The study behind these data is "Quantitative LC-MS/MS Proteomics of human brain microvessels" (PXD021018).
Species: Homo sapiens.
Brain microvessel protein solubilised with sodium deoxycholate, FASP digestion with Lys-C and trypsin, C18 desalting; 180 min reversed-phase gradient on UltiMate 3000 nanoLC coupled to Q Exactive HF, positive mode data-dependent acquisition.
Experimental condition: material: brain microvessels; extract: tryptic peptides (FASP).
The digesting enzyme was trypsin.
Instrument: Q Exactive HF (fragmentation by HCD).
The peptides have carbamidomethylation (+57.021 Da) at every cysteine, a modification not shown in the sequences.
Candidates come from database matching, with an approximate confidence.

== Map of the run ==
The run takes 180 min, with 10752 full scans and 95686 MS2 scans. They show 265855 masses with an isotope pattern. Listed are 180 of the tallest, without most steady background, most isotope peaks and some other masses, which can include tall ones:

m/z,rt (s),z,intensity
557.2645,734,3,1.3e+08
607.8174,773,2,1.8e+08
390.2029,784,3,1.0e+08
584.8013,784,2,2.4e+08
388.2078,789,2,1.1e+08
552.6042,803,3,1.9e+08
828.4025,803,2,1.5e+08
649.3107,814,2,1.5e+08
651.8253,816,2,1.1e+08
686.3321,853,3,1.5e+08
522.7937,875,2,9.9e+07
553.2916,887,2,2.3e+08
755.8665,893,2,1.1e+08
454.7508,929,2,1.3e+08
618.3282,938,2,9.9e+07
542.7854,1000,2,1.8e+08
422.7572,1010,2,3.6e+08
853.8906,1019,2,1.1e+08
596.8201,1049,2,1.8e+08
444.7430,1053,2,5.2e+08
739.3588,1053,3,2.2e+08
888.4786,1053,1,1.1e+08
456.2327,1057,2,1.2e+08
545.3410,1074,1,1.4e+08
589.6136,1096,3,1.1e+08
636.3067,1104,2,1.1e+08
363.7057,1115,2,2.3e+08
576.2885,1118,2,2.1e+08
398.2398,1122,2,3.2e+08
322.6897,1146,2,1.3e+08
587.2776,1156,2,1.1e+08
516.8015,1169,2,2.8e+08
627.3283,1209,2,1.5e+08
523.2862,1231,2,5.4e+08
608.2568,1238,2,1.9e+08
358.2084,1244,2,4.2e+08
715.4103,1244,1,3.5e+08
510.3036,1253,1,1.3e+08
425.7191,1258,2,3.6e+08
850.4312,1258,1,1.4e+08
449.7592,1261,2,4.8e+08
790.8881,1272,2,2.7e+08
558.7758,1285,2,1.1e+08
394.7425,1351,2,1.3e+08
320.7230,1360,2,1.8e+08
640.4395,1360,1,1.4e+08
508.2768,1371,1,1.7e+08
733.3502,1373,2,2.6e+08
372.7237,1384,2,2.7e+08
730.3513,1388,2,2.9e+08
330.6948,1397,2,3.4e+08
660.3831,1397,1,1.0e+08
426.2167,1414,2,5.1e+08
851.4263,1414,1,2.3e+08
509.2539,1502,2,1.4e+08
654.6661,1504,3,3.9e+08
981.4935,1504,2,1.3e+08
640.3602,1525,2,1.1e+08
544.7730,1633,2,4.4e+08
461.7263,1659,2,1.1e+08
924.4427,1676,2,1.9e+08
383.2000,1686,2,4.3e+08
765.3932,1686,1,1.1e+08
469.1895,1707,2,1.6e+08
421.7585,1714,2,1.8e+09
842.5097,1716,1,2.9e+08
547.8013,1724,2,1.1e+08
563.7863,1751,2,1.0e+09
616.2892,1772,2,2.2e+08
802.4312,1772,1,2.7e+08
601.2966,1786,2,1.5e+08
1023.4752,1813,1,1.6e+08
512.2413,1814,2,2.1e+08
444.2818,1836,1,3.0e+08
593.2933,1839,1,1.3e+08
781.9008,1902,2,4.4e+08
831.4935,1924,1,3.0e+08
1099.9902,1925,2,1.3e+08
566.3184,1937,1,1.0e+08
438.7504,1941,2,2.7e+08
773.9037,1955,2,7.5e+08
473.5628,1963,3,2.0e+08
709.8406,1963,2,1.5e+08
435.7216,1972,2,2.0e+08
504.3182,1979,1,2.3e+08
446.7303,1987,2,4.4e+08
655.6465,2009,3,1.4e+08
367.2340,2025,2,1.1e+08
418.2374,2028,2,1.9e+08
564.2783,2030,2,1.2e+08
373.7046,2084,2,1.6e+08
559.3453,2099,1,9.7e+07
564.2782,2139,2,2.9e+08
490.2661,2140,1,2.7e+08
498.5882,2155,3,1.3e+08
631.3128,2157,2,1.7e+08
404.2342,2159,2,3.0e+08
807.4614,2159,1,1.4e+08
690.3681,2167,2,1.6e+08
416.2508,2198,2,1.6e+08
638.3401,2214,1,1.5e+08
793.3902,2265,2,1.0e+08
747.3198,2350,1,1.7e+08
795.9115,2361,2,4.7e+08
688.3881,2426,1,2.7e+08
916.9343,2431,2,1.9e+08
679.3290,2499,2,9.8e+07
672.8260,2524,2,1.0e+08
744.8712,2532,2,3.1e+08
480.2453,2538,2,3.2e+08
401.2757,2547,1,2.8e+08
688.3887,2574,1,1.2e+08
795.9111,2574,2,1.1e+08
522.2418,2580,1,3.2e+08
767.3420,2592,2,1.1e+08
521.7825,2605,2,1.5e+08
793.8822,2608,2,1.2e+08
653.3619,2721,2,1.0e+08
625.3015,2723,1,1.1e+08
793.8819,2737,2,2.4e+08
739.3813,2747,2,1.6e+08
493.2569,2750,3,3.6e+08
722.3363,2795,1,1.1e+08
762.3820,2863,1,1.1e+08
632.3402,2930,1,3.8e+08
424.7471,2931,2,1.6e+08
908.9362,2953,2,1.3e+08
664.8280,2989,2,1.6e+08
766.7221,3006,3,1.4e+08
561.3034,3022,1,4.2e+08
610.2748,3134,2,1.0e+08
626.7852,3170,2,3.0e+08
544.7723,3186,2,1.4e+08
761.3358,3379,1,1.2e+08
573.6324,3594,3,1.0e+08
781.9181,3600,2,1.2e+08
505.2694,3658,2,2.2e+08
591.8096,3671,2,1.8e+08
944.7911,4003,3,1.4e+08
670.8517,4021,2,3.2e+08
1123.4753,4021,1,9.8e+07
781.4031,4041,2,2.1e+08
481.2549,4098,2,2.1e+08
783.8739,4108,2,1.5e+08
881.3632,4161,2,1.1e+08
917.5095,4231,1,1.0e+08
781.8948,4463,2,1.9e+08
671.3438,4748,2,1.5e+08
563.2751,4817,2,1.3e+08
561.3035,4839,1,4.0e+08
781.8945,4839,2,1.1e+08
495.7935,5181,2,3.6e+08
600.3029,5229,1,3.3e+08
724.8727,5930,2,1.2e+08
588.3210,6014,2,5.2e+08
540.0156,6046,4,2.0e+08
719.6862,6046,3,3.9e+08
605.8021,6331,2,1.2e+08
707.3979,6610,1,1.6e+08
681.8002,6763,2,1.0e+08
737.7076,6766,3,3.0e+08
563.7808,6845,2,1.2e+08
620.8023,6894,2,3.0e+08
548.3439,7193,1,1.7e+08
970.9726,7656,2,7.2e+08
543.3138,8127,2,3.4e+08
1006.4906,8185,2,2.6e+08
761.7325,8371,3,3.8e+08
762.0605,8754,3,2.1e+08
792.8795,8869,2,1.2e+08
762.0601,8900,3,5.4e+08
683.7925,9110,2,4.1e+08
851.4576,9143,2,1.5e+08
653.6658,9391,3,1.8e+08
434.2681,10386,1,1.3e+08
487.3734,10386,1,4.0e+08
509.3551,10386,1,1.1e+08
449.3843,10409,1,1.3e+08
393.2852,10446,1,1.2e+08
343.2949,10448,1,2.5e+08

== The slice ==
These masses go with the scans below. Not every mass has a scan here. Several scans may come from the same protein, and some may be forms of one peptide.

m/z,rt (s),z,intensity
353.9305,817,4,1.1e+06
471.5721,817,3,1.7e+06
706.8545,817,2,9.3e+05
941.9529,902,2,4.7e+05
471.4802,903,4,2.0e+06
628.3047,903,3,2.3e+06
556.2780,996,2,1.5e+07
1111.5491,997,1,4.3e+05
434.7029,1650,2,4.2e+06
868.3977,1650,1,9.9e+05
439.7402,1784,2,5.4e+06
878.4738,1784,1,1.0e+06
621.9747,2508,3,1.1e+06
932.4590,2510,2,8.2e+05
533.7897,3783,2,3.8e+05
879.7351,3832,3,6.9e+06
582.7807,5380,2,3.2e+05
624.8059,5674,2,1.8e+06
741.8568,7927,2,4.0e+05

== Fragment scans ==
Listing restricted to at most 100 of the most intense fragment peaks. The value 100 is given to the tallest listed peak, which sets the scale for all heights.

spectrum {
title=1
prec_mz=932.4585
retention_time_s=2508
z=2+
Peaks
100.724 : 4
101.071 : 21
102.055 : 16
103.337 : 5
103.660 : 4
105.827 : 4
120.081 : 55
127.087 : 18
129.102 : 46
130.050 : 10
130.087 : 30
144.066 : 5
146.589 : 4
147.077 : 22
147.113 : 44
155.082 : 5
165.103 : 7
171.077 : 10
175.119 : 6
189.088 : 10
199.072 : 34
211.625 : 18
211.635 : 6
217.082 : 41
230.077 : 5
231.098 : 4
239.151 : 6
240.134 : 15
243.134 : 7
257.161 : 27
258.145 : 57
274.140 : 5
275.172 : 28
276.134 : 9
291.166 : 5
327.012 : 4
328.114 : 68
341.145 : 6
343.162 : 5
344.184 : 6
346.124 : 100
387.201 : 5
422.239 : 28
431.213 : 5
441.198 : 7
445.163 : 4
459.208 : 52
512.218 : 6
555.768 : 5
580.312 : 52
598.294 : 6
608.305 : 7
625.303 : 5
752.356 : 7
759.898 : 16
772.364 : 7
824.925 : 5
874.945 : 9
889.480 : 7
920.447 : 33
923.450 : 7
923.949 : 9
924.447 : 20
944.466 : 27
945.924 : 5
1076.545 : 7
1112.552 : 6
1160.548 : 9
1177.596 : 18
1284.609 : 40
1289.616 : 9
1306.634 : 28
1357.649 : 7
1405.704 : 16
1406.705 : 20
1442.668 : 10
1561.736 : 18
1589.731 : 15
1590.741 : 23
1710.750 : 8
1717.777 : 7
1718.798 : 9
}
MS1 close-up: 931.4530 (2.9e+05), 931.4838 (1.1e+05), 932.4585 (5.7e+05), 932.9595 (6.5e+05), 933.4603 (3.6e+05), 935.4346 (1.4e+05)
Peptide call: DTELVETRPAGDGTFQK
Chance of being right: 99%
Assigned peaks: b3 = 346.124, b3-H2O = 328.114, y2-NH3 = 258.145, F immonium = 120.081, b4 = 459.208, y5 = 580.312, y1-H2O = 129.102, y1 = 147.113, b2 = 217.082, b12 = 1284.609, b2-H2O = 199.072, y9 = 920.447, y1-NH3 = 130.087, y3 = 422.239, y12 = 1306.634, y2 = 275.172, y2-H2O = 257.161, b8 = 944.466, b15 isotope = 1590.741, Q immonium = 101.071, y13 isotope = 1406.705, y11 = 1177.596, y13 = 1405.704, E immonium = 102.055, y14^2+ = 759.898, b15 = 1589.731, a2 = 189.088, b14 = 1442.668, y12-NH3 = 1289.616, precursor-NH3^2+ = 923.949, y16^2+ = 874.945, int. FQ = 276.134, y7 = 752.356, b4-H2O = 441.198, int. EL = 243.134, precursor-H2O^2+ = 923.450, y10 = 1076.545, int. TEL = 344.184, b10 = 1112.552, int. PAGD = 341.145, int. GDG = 230.077, a4 = 431.213, int. ETR = 387.201, int. TE = 231.098

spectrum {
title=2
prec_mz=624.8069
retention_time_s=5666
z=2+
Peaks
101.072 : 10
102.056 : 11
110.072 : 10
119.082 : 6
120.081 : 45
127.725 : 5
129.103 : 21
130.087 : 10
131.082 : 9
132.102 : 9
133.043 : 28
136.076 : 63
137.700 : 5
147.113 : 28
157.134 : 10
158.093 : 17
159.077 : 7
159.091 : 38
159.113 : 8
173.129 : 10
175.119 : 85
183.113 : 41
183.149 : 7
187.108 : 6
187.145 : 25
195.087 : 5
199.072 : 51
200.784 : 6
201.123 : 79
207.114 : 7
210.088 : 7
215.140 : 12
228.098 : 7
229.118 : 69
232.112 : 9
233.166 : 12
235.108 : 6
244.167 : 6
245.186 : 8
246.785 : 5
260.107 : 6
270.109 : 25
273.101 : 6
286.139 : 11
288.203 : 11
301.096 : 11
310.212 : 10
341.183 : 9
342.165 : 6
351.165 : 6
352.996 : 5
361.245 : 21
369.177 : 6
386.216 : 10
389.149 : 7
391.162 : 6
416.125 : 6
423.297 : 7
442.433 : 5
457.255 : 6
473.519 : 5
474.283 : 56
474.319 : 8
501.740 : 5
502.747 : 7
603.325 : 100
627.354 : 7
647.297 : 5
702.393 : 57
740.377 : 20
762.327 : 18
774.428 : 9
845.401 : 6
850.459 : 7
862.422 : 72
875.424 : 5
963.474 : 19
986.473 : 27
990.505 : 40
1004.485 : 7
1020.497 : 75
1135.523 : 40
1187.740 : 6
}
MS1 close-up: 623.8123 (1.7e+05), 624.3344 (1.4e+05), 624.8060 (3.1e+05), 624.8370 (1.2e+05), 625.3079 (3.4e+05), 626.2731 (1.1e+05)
Peptide call: LDGTCVEWLR
Chance of being right: 99%
Assigned peaks: y4 = 603.325, y1 = 175.119, a2 = 201.123, y8 = 1020.497, y6 = 862.422, b2 = 229.118, y5 = 702.393, y3 = 474.283, y9 = 1135.523, W immonium = 159.091, C(cam) immonium = 133.043, y7 = 963.474, y1-NH3 = 158.093, E immonium = 102.056, b3 = 286.139, y2 = 288.203, int. GT-CO = 131.082, int. CV-CO = 232.112, int. GT = 159.077, int. CVE = 389.149, int. CV = 260.107, y3-NH3 = 457.255, y6-NH3 = 845.401, b4-H2O = 369.177, y8-H2O^2+ = 501.740

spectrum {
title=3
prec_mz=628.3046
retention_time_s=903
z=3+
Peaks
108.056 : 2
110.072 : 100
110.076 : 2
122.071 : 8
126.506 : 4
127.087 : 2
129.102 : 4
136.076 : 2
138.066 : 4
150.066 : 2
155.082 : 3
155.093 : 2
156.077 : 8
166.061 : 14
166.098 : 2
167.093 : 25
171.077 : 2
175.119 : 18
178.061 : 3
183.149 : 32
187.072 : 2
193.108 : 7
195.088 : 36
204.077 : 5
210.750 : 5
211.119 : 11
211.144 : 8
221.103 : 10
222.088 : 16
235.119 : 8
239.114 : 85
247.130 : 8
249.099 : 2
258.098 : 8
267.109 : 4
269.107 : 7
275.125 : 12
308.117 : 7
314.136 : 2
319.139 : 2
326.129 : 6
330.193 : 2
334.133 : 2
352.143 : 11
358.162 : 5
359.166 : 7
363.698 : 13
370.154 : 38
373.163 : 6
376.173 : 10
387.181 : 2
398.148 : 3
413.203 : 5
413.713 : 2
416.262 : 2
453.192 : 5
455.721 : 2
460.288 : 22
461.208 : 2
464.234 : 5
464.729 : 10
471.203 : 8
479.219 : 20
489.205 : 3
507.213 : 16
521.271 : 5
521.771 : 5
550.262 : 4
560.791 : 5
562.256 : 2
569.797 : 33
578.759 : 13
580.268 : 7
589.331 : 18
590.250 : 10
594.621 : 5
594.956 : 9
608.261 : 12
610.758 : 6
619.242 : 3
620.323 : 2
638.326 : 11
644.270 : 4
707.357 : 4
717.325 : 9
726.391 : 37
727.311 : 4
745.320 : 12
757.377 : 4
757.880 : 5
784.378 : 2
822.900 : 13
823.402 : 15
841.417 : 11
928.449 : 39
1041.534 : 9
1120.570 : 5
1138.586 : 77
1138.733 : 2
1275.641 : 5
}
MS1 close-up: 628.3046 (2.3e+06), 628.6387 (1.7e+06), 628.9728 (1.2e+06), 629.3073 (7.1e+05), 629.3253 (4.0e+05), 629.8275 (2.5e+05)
Peptide call: THMTHHPISDHEATLR
Chance of being right: 99%
Assigned peaks: H immonium = 110.072, b2 = 239.114, y10 = 1138.586, y8 = 928.449, b3 = 370.154, y6 = 726.391, y10^2+ = 569.797, int. PI-CO = 183.149, y4 = 460.288, y1 = 175.119, y5 = 589.331, int. HMTH = 507.213, y7-H2O = 823.402, y6^2+ = 363.698, y14^2+ = 822.900, int. HH = 275.125, b6 = 745.320, b5 = 608.261, y7 = 841.417, a2 = 211.119, b3-H2O = 352.143, y11^2+ = 638.326, int. THH = 376.173, y8^2+ = 464.729, b2-H2O = 221.103, b5-H2O = 590.250, y9 = 1041.534, a6 = 717.325, y15^3+ isotope = 594.956, int. HP = 235.119, int. HH-CO = 247.130, int. PI = 211.144, b4 = 471.203, int. HM = 269.107, a5 = 580.268, b6^2+ = 373.163, y10-H2O^2+ = 560.791, y10-H2O = 1120.570, y9^2+ isotope = 521.771, y11 = 1275.641, int. PISD = 413.203, y15^3+ = 594.621, y13^2+ isotope = 757.880, b4-H2O = 453.192, y9^2+ = 521.271, int. THH-H2O = 358.162, int. PISDH = 550.262, b6-H2O = 727.311, y13^2+ = 757.377, int. HE = 267.109, int. HE-H2O = 249.099, y8-H2O^2+ = 455.721

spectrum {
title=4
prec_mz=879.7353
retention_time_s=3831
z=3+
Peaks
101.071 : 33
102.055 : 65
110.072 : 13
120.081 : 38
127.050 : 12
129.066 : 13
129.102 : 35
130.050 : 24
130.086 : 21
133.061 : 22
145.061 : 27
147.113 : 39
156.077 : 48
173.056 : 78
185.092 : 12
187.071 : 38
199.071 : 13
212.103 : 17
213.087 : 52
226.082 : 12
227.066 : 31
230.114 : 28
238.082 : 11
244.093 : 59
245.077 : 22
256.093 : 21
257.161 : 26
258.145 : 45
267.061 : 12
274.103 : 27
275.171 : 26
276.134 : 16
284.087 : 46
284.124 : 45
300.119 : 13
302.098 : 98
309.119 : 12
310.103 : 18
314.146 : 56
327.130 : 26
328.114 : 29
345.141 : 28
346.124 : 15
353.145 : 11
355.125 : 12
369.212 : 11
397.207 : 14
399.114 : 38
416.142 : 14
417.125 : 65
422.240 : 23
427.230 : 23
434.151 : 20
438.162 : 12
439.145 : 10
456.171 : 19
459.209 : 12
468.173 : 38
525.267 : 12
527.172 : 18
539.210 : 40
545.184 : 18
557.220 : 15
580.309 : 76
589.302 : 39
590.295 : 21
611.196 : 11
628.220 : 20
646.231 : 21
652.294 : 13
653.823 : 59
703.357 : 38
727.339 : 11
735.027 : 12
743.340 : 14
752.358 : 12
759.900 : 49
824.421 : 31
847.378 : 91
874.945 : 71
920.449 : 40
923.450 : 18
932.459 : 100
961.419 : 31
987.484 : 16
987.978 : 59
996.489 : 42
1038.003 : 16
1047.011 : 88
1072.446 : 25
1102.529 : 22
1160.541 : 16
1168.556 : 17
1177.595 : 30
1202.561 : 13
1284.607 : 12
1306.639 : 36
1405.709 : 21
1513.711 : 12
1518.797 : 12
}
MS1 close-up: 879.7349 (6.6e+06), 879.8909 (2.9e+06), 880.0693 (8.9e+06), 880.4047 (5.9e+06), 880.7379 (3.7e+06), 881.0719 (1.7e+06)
Against scan 1, the neutral mass is about 773.28 Da heavier. The peaks in common include scan 1's y5, y7, y9, y11, y12, y13, y14^2+ and y16^2+.
Peptide call: DGEDQTQDTELVETRPAGDGTFQK
Chance of being right: 99%
Assigned peaks: y17^2+ = 932.459, b3 = 302.098, y19^2+ = 1047.011, b2 = 173.056, y5 = 580.309, y16^2+ = 874.945, b4 = 417.125, E immonium = 102.055, int. DQ = 244.093, y18-NH3^2+ = 987.978, y12^2+ = 653.823, y14^2+ = 759.900, b3-H2O = 284.087, y2-NH3 = 258.145, y18^2+ = 996.489, y9 = 920.449, y11^2+ = 589.302, y1 = 147.113, b4-H2O = 399.114, int. GE = 187.071, y13^2+ = 703.357, F immonium = 120.081, y12 = 1306.639, y1-H2O = 129.102, Q immonium = 101.071, y15^2+ = 824.421, int. ED-H2O = 227.066, y11 = 1177.595, int. DTE-H2O = 328.114, int. QT = 230.114, int. DQT = 345.141, a2 = 145.061, a3 = 274.103, y2 = 275.171, y2-H2O = 257.161, int. DQT-H2O = 327.130, y3 = 422.240, y20-NH3^2+ = 1102.529, int. ED = 245.077, b6 = 646.231, y13 = 1405.709, y1-NH3 = 130.086, b6-H2O = 628.220, y17-H2O^2+ = 923.450, b5 = 545.184, b5-H2O = 527.172, y21^2+ = 1168.556, int. QT-H2O = 212.103, y18-H2O^2+ = 987.484, y19-H2O^2+ = 1038.003, int. FQ = 276.134, int. DTE = 346.124, int. AG = 129.066, int. DTEL = 459.209, y7 = 752.358, y14 = 1518.797

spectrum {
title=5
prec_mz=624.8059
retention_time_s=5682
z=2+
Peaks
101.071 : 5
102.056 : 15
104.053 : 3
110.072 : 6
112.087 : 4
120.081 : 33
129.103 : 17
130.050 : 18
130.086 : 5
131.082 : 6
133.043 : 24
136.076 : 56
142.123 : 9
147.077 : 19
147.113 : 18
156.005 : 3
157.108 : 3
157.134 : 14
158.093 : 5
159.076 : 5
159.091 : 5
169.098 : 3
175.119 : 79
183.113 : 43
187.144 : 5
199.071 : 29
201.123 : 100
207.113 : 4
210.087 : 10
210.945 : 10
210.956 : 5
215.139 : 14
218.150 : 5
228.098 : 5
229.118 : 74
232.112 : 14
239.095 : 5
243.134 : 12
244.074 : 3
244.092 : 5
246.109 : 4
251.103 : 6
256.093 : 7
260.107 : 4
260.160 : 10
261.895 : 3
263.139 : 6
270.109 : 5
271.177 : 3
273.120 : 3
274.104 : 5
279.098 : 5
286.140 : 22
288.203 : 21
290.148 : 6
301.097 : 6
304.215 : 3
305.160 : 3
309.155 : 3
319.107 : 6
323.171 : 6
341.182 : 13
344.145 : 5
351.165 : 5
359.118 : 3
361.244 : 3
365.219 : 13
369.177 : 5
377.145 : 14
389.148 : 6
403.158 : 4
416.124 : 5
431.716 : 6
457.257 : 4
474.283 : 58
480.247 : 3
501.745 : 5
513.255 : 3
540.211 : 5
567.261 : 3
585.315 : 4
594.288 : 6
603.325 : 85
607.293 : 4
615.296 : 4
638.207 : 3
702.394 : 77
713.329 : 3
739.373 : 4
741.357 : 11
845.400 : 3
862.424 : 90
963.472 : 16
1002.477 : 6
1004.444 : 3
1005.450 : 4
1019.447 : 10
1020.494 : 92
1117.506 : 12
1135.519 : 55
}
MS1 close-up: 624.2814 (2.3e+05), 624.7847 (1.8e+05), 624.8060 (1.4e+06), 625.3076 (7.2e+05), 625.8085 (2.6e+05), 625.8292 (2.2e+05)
The same precursor as scan 2 and at about the same time. Shared peaks include scan 2's y2, y3, y4, y5, y6, y7, y8 and y9.
Peptide call: LDGTCVEWLR
Chance of being right: 99%
Assigned peaks: a2 = 201.123, y8 = 1020.494, y6 = 862.424, y4 = 603.325, y1 = 175.119, y5 = 702.394, b2 = 229.118, y3 = 474.283, y9 = 1135.519, C(cam) immonium = 133.043, b3 = 286.140, y2 = 288.203, y7 = 963.472, E immonium = 102.056, int. CV-CO = 232.112, y9-H2O = 1117.506, int. DGT-H2O = 256.093, int. CVE = 389.148, int. GTC-H2O = 301.097, int. GT-CO = 131.082, y8-H2O = 1002.477, y6^2+ = 431.716, int. GTC = 319.107, y8-H2O^2+ = 501.745, W immonium = 159.091, b4-H2O = 369.177, y1-NH3 = 158.093, int. DGT = 274.104, int. GT = 159.076, y3-NH3 = 457.257, y4-H2O = 585.315, R-NH3 immonium = 112.087, int. CV = 260.107, y6-NH3 = 845.400, y2-NH3 = 271.177, y1-H2O = 157.108

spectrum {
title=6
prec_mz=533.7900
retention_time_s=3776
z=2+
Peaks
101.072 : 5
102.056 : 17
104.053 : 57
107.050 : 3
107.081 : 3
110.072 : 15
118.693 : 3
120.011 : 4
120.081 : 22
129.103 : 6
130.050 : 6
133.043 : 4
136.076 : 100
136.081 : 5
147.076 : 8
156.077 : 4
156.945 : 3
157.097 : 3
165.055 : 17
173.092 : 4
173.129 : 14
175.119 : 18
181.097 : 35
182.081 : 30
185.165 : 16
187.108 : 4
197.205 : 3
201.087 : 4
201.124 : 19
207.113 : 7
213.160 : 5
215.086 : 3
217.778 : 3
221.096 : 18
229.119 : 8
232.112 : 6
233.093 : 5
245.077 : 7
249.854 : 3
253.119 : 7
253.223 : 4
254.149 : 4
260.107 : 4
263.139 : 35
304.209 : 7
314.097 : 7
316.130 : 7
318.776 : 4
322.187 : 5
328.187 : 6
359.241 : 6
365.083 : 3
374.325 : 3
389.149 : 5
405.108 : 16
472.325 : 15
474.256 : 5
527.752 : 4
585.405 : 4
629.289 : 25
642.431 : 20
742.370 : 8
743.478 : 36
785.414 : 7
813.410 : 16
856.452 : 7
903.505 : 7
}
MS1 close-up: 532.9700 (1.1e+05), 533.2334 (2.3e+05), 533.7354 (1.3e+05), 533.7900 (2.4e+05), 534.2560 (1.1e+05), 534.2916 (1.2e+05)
Peptide call: YCTGLLLAR
Chance of being right: 99%
Assigned peaks: Y immonium = 136.076, y7 = 743.478, y6 = 642.431, y1 = 175.119, y4 = 472.325, y8 = 903.505, y3 = 359.241, y5 = 585.405, C(cam) immonium = 133.043

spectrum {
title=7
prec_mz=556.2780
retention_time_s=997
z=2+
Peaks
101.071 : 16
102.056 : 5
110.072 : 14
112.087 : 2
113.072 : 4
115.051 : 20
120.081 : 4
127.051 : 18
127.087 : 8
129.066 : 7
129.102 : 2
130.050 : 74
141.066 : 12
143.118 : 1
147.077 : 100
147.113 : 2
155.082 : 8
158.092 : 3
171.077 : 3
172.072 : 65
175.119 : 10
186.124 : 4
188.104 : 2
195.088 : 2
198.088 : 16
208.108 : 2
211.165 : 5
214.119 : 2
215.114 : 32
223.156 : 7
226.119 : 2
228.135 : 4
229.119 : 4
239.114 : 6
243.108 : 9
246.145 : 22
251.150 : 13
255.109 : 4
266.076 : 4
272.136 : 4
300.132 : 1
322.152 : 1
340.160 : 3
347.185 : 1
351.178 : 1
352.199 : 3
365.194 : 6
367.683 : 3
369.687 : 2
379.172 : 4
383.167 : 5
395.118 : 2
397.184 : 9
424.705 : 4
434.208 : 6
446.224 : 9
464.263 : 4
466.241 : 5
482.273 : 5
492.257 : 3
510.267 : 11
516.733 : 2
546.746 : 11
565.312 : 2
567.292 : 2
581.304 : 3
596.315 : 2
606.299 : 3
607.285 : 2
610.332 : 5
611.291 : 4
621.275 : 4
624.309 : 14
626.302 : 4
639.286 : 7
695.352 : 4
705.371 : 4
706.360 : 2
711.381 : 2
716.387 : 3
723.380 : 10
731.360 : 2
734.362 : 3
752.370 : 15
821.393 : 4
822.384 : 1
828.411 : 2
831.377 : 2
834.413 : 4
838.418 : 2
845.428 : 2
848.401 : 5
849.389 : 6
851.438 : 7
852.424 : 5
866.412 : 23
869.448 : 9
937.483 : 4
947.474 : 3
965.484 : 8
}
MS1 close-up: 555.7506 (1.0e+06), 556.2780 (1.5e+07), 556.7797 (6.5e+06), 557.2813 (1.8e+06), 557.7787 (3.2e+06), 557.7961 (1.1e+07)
Peptide call: NKGDSHLNVQ
Chance of being right: 98%
Assigned peaks: y1 = 147.077, y1-NH3 = 130.050, b8 = 866.412, y2 = 246.145, Q immonium = 101.071, b7 = 752.370, H immonium = 110.072, b4-H2O = 397.184, b9 = 965.484, y1-H2O = 129.066, b6 = 639.286, int. HLN = 365.194, b8-NH3 = 849.389, b8-H2O = 848.401, y5 = 610.332, a9 = 937.483, b8-H2O^2+ = 424.705, b6-H2O = 621.275, y2-NH3 = 229.119, int. HLNV = 464.263, a6 = 611.291, y2-H2O = 228.135, b7-H2O^2+ = 367.683, b7-H2O = 734.362, b9-H2O = 947.474, b2-NH3 = 226.119, a8 = 838.418

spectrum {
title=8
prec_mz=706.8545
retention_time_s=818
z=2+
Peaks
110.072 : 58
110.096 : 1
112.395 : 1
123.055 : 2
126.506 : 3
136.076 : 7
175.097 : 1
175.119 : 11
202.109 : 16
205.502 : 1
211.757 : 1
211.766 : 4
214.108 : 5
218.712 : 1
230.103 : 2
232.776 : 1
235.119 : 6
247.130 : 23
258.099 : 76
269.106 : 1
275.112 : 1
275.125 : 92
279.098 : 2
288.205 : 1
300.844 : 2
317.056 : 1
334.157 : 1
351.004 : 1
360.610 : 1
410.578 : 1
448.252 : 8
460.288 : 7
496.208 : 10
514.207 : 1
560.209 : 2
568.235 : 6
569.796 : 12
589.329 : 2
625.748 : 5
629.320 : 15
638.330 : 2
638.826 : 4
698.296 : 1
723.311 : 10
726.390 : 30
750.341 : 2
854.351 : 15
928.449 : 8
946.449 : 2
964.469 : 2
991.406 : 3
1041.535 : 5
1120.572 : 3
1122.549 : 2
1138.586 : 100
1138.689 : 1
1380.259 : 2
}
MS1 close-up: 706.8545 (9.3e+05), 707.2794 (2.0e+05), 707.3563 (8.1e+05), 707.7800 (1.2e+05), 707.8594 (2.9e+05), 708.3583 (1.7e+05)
Peptide call: HHPISDHEATLR
Chance of being right: 50%
Could also be: HHPLSDHEATLR (50%)
Assigned peaks (top candidate): y10 = 1138.586, b2 = 275.125, H immonium = 110.072, y6 = 726.390, a2 = 247.130, y11-H2O^2+ = 629.320, y10^2+ = 569.796, y1 = 175.119, y8 = 928.449, y4 = 460.288, int. HP = 235.119, y9 = 1041.535, y10-H2O = 1120.572, y11^2+ = 638.330, y5 = 589.329, y2 = 288.205

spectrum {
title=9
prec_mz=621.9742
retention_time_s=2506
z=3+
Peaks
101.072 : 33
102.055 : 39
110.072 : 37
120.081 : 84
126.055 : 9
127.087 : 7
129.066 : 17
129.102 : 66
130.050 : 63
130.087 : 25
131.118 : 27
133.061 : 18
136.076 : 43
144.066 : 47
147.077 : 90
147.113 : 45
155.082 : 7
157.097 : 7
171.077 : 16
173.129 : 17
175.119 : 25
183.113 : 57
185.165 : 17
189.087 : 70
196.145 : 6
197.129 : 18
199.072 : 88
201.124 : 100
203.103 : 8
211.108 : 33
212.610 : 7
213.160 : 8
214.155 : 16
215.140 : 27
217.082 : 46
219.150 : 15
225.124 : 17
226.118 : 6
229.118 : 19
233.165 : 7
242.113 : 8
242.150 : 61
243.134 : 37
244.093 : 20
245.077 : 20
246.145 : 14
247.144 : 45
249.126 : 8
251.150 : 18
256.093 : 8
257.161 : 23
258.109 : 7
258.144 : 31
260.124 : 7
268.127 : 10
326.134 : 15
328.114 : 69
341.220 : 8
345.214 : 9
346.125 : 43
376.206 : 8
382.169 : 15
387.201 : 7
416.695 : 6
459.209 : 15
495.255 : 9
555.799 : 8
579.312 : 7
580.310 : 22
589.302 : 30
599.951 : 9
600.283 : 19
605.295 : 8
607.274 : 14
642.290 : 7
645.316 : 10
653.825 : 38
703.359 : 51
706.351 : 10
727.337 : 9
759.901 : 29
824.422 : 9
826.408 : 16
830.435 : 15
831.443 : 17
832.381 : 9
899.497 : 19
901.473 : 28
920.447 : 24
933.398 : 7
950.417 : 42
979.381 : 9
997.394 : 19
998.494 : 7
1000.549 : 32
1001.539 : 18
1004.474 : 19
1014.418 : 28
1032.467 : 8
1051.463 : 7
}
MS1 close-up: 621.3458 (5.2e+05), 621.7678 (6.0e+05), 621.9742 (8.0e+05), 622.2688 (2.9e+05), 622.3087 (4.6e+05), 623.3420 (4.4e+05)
Same neutral mass as scan 1, in a different charge state and at about the same time. Shared peaks include that scan's b2, b3, b4, y1, y5, y9 and y14^2+.
Peptide call: DTELVETRPAGDGTFQK
Chance of being right: 99%
Assigned peaks: b2-H2O = 199.072, F immonium = 120.081, a2 = 189.087, b3-H2O = 328.114, y1-H2O = 129.102, y13^2+ = 703.359, b2 = 217.082, y1 = 147.113, b3 = 346.125, E immonium = 102.055, y12^2+ = 653.825, Q immonium = 101.072, y2-NH3 = 258.144, y11^2+ = 589.302, y14^2+ = 759.901, y1-NH3 = 130.087, y9 = 920.447, y2-H2O = 257.161, y5 = 580.310, int. AGD = 244.093, b4 = 459.209, y12-NH3^2+ = 645.316, y15^2+ = 824.422, int. ETR = 387.201, int. PAG = 226.118

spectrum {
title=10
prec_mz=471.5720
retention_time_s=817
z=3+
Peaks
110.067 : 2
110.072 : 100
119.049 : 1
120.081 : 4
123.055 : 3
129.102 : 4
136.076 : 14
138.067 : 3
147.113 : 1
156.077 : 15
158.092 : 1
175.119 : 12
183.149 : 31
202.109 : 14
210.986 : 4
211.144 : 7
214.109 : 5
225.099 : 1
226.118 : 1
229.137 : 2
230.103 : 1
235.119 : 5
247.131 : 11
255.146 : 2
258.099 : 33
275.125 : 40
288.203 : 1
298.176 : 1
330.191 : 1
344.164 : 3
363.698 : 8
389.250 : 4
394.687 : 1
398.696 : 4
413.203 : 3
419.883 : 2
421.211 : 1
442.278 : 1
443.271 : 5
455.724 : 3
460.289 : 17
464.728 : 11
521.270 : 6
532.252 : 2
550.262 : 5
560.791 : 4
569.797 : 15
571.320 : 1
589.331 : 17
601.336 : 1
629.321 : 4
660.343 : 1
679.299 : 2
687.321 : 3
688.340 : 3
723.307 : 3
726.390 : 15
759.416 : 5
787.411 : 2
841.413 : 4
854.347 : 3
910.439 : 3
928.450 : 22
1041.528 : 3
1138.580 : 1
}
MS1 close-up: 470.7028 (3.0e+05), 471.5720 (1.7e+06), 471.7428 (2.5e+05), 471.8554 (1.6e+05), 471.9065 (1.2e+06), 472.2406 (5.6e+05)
Peptide call: HHPISDHEATLR
Chance of being right: 50%
Could also be: HHPLSDHEATLR (50%)
Assigned peaks (top candidate): H immonium = 110.072, b2 = 275.125, int. PI-CO = 183.149, y8 = 928.450, y5 = 589.331, y4 = 460.289, y10^2+ = 569.797, y6 = 726.390, y1 = 175.119, y8^2+ = 464.728, a2 = 247.131, y6^2+ = 363.698, int. PI = 211.144, y9^2+ = 521.270, int. HP = 235.119, int. PISDH = 550.262, y11-H2O^2+ = 629.321, y10-H2O^2+ = 560.791, y7 = 841.413, y3 = 389.250, int. PISD = 413.203, b6^2+ = 344.164, b6 = 687.321, y8-H2O = 910.439, y9 = 1041.528, y8-H2O^2+ = 455.724, b2^2+ = 138.067, y2 = 288.203, y5-H2O = 571.320, y1-NH3 = 158.092, y7^2+ = 421.211, y10 = 1138.580, y4-H2O = 442.278, int. PIS = 298.176

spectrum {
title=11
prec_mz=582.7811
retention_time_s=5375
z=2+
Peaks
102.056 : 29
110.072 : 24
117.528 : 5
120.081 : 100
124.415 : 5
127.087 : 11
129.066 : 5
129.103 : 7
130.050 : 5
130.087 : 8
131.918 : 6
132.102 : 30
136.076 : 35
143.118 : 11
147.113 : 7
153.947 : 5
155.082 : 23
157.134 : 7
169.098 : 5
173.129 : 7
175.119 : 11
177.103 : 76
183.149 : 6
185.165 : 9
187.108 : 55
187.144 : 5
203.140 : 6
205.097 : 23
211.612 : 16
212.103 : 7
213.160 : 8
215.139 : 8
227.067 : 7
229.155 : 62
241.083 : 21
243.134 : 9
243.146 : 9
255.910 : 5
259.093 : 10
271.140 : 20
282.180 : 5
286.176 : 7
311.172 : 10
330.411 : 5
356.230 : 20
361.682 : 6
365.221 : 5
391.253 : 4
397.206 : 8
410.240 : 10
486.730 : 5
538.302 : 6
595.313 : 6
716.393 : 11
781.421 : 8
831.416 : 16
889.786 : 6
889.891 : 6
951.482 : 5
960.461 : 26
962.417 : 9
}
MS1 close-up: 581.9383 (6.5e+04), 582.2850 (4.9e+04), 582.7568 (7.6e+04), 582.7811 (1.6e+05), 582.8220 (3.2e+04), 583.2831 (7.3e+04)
Peptide call: GFEDDRIEAL
Chance of being right: 98%
Assigned peaks: F immonium = 120.081, a2 = 177.103, y1 = 132.102, E immonium = 102.056, y8 = 960.461, b2 = 205.097, y7 = 831.416, y6 = 716.393, b8 = 962.417, y2 = 203.140

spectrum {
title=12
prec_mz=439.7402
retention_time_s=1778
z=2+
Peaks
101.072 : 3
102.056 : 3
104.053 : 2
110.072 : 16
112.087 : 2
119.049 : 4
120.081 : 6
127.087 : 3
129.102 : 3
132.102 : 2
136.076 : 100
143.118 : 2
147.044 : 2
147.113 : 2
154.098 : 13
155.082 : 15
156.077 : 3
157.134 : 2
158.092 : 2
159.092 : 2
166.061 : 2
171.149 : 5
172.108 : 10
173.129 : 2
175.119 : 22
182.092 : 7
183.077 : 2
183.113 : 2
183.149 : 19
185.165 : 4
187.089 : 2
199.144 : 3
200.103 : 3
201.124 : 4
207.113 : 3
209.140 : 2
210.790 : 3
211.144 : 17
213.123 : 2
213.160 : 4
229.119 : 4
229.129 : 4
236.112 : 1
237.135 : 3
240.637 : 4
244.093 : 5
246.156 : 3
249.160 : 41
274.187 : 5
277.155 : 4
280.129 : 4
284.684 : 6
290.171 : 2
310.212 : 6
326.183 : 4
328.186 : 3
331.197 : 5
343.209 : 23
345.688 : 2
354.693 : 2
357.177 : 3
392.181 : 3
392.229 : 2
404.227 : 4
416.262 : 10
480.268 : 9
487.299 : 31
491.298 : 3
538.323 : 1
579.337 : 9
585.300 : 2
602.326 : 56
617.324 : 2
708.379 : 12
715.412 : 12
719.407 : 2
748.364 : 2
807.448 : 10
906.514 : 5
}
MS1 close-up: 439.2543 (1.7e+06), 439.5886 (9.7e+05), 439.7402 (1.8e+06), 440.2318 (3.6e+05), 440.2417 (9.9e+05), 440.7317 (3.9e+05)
Peptide call: YLDAGLAR
Chance of being right: 99%
Assigned peaks: Y immonium = 136.076, y6 = 602.326, a2 = 249.160, y5 = 487.299, y1 = 175.119, y7 = 715.412, y4 = 416.262, int. DAG = 244.093, int. LD = 229.119, y2-NH3 = 229.129, int. LD-CO = 201.124, b2 = 277.155, y2 = 246.156, int. LDAG = 357.177, b3 = 392.181, y1-NH3 = 158.092, y6-NH3 = 585.300, R-NH3 immonium = 112.087

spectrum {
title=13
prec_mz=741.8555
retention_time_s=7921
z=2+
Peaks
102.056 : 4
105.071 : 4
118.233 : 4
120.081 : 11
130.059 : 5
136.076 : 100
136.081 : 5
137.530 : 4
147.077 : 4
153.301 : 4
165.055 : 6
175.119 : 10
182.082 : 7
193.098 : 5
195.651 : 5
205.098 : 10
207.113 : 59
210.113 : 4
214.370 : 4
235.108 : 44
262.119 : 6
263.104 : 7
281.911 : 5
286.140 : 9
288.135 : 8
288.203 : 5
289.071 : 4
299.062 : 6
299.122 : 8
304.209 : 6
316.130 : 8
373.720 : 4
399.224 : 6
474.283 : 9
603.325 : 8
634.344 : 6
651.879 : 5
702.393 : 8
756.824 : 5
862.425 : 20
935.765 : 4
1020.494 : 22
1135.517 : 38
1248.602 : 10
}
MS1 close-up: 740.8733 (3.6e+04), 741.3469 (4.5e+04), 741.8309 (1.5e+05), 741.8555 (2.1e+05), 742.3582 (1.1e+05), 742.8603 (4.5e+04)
Against scan 2, the neutral mass is about 234.10 Da heavier. The peaks in common include that scan's y1, y2, y3, y4, y5, y6, y8 and y9.
Peptide call: AYLDGTCVEWLR
Chance of being right: 99%
Assigned peaks: Y immonium = 136.076, a2 = 207.113, b2 = 235.108, y9 = 1135.517, y8 = 1020.494, y6 = 862.425, y1 = 175.119, y10 = 1248.602, int. LDG = 286.140, y3 = 474.283, y4 = 603.325, int. EW = 316.130, y5 = 702.393, int. EW-CO = 288.135, y2 = 288.203, E immonium = 102.056

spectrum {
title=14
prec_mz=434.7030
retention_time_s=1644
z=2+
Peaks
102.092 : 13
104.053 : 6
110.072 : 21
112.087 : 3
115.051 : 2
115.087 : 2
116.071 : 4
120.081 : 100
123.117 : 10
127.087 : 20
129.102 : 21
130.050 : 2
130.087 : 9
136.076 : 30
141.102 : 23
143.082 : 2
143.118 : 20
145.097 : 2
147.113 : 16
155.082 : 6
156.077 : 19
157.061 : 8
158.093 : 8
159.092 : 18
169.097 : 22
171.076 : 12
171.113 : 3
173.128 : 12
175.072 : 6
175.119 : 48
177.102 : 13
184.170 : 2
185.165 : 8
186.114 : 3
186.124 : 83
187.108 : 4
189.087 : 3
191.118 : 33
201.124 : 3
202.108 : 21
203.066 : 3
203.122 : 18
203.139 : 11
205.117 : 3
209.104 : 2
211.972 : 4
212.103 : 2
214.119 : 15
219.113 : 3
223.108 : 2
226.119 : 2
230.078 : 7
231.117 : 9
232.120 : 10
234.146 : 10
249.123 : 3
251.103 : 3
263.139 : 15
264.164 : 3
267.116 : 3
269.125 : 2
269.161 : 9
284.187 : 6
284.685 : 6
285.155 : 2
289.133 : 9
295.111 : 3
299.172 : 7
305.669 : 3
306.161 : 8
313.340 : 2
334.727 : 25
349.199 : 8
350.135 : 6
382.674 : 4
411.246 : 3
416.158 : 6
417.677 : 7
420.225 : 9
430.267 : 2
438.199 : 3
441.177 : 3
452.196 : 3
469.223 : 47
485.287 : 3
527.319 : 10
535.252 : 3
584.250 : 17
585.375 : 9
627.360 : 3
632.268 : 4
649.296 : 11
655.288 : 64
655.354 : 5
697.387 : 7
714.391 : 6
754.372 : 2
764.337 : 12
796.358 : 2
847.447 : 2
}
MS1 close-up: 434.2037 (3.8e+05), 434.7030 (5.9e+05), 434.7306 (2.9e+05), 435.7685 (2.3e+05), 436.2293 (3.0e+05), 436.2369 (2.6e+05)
Peptide call: NVADYMR
Chance of being right: 98%
Assigned peaks: a2 = 186.124, y5 = 655.288, y1 = 175.119, y3 = 469.223, Y immonium = 136.076, y4 = 584.250, b2 = 214.119, y2-NH3 = 289.133, y1-NH3 = 158.093, y2 = 306.161, int. ADY = 350.135, M immonium = 104.053, R-NH3 immonium = 112.087, y3-NH3 = 452.196, b3 = 285.155

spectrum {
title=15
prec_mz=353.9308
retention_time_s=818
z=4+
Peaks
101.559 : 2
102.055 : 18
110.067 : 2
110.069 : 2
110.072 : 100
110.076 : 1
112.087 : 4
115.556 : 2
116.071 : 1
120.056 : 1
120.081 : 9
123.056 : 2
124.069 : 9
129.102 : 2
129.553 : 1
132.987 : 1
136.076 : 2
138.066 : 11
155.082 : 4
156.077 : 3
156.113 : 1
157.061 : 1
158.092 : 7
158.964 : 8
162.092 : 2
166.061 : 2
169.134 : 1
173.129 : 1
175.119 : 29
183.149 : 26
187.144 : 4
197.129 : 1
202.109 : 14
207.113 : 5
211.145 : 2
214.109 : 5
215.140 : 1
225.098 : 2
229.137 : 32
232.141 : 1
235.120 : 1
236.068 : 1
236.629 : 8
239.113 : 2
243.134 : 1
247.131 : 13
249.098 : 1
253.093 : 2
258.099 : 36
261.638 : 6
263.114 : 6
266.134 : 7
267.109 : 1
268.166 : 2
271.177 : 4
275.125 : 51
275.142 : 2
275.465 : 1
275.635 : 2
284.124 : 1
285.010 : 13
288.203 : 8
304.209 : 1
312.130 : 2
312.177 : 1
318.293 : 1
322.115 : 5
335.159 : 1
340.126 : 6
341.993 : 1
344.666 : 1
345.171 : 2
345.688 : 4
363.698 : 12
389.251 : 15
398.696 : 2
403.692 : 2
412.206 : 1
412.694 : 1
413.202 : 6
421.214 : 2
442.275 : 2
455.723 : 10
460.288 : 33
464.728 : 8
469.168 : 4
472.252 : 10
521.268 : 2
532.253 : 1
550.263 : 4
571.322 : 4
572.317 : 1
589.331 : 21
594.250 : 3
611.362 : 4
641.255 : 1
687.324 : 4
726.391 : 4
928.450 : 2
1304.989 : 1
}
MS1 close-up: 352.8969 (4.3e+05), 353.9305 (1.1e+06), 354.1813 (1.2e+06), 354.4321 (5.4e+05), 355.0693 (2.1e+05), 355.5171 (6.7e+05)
Peptide call: HHPISDHEATLR
Chance of being right: 50%
Could also be: HHPLSDHEATLR (50%)
Assigned peaks (top candidate): H immonium = 110.072, b2 = 275.125, y4 = 460.288, y1 = 175.119, int. PI-CO = 183.149, y5 = 589.331, E immonium = 102.055, y3 = 389.251, a2 = 247.131, y6^2+ = 363.698, b2^2+ = 138.066, y8-H2O^2+ = 455.723, y8^2+ = 464.728, y2 = 288.203, y1-NH3 = 158.092, int. SDH = 340.126, int. PISD = 413.202, int. SDH-H2O = 322.115, int. TL-CO = 187.144, y5-H2O = 571.322, y2-NH3 = 271.177, int. PISDH = 550.263, b6 = 687.324, y6 = 726.391, R-NH3 immonium = 112.087, int. SDHE = 469.168, y8 = 928.450, y9^2+ = 521.268, y7^2+ = 421.214, int. DH = 253.093, int. PI = 211.145, int. DH-CO = 225.098, y4-H2O = 442.275, b7-H2O^2+ = 403.692, int. HE-CO = 239.113, int. HE-H2O = 249.098, b7^3+ = 275.465, b6-H2O^2+ = 335.159, b4^2+ = 243.134, b7^2+ = 412.694, int. TL = 215.140, int. HE = 267.109, int. HP = 235.120, int. TL-H2O = 197.129, y7-H2O^2+ = 412.206

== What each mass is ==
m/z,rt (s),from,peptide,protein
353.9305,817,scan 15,HHPISDHEATLR (I or L uncertain),HLA-A (or a close relative)
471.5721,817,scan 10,HHPISDHEATLR (I or L uncertain),HLA-A (or a close relative)
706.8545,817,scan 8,HHPISDHEATLR (I or L uncertain),HLA-A (or a close relative)
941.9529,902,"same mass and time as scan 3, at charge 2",THMTHHPISDHEATLR,HLA-A (or a close relative)
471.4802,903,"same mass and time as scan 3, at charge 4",THMTHHPISDHEATLR,HLA-A (or a close relative)
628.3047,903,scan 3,THMTHHPISDHEATLR,HLA-A (or a close relative)
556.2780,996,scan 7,NKGDSHLNVQ,MTDH
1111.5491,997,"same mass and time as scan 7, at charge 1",NKGDSHLNVQ,MTDH
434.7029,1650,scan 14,NVADYMR,RPL5
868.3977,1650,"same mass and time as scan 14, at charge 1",NVADYMR,RPL5
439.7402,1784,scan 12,YLDAGLAR,RPL5
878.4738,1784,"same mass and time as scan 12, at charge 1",YLDAGLAR,RPL5
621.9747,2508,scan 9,DTELVETRPAGDGTFQK,HLA-A (or a close relative)
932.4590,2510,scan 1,DTELVETRPAGDGTFQK,HLA-A (or a close relative)
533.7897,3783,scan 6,YCTGLLLAR,RPL5
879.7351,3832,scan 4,DGEDQTQDTELVETRPAGDGTFQK,HLA-A (or a close relative)
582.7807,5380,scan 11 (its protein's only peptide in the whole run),GFEDDRIEAL,PITRM1 (rests on one peptide)
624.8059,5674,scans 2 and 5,LDGTCVEWLR,HLA-A
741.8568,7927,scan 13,AYLDGTCVEWLR,HLA-A

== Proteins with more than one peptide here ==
- Scans 1, 2, 3, 4, 5, 8, 9, 10, 13 and 15: 6 peptides of HLA class I histocompatibility antigen, A alpha chain (HLA-A, P04439). These scans cover residues 182-193, 211-226 and 244-267 of its 365 residues. 4 of the peptides could also come from a close relative.
- Scans 6, 12 and 14: 3 peptides of Large ribosomal subunit protein uL18 (RPL5, P46777). These scans cover residues 99-107, 145-152 and 203-209 of its 297 residues.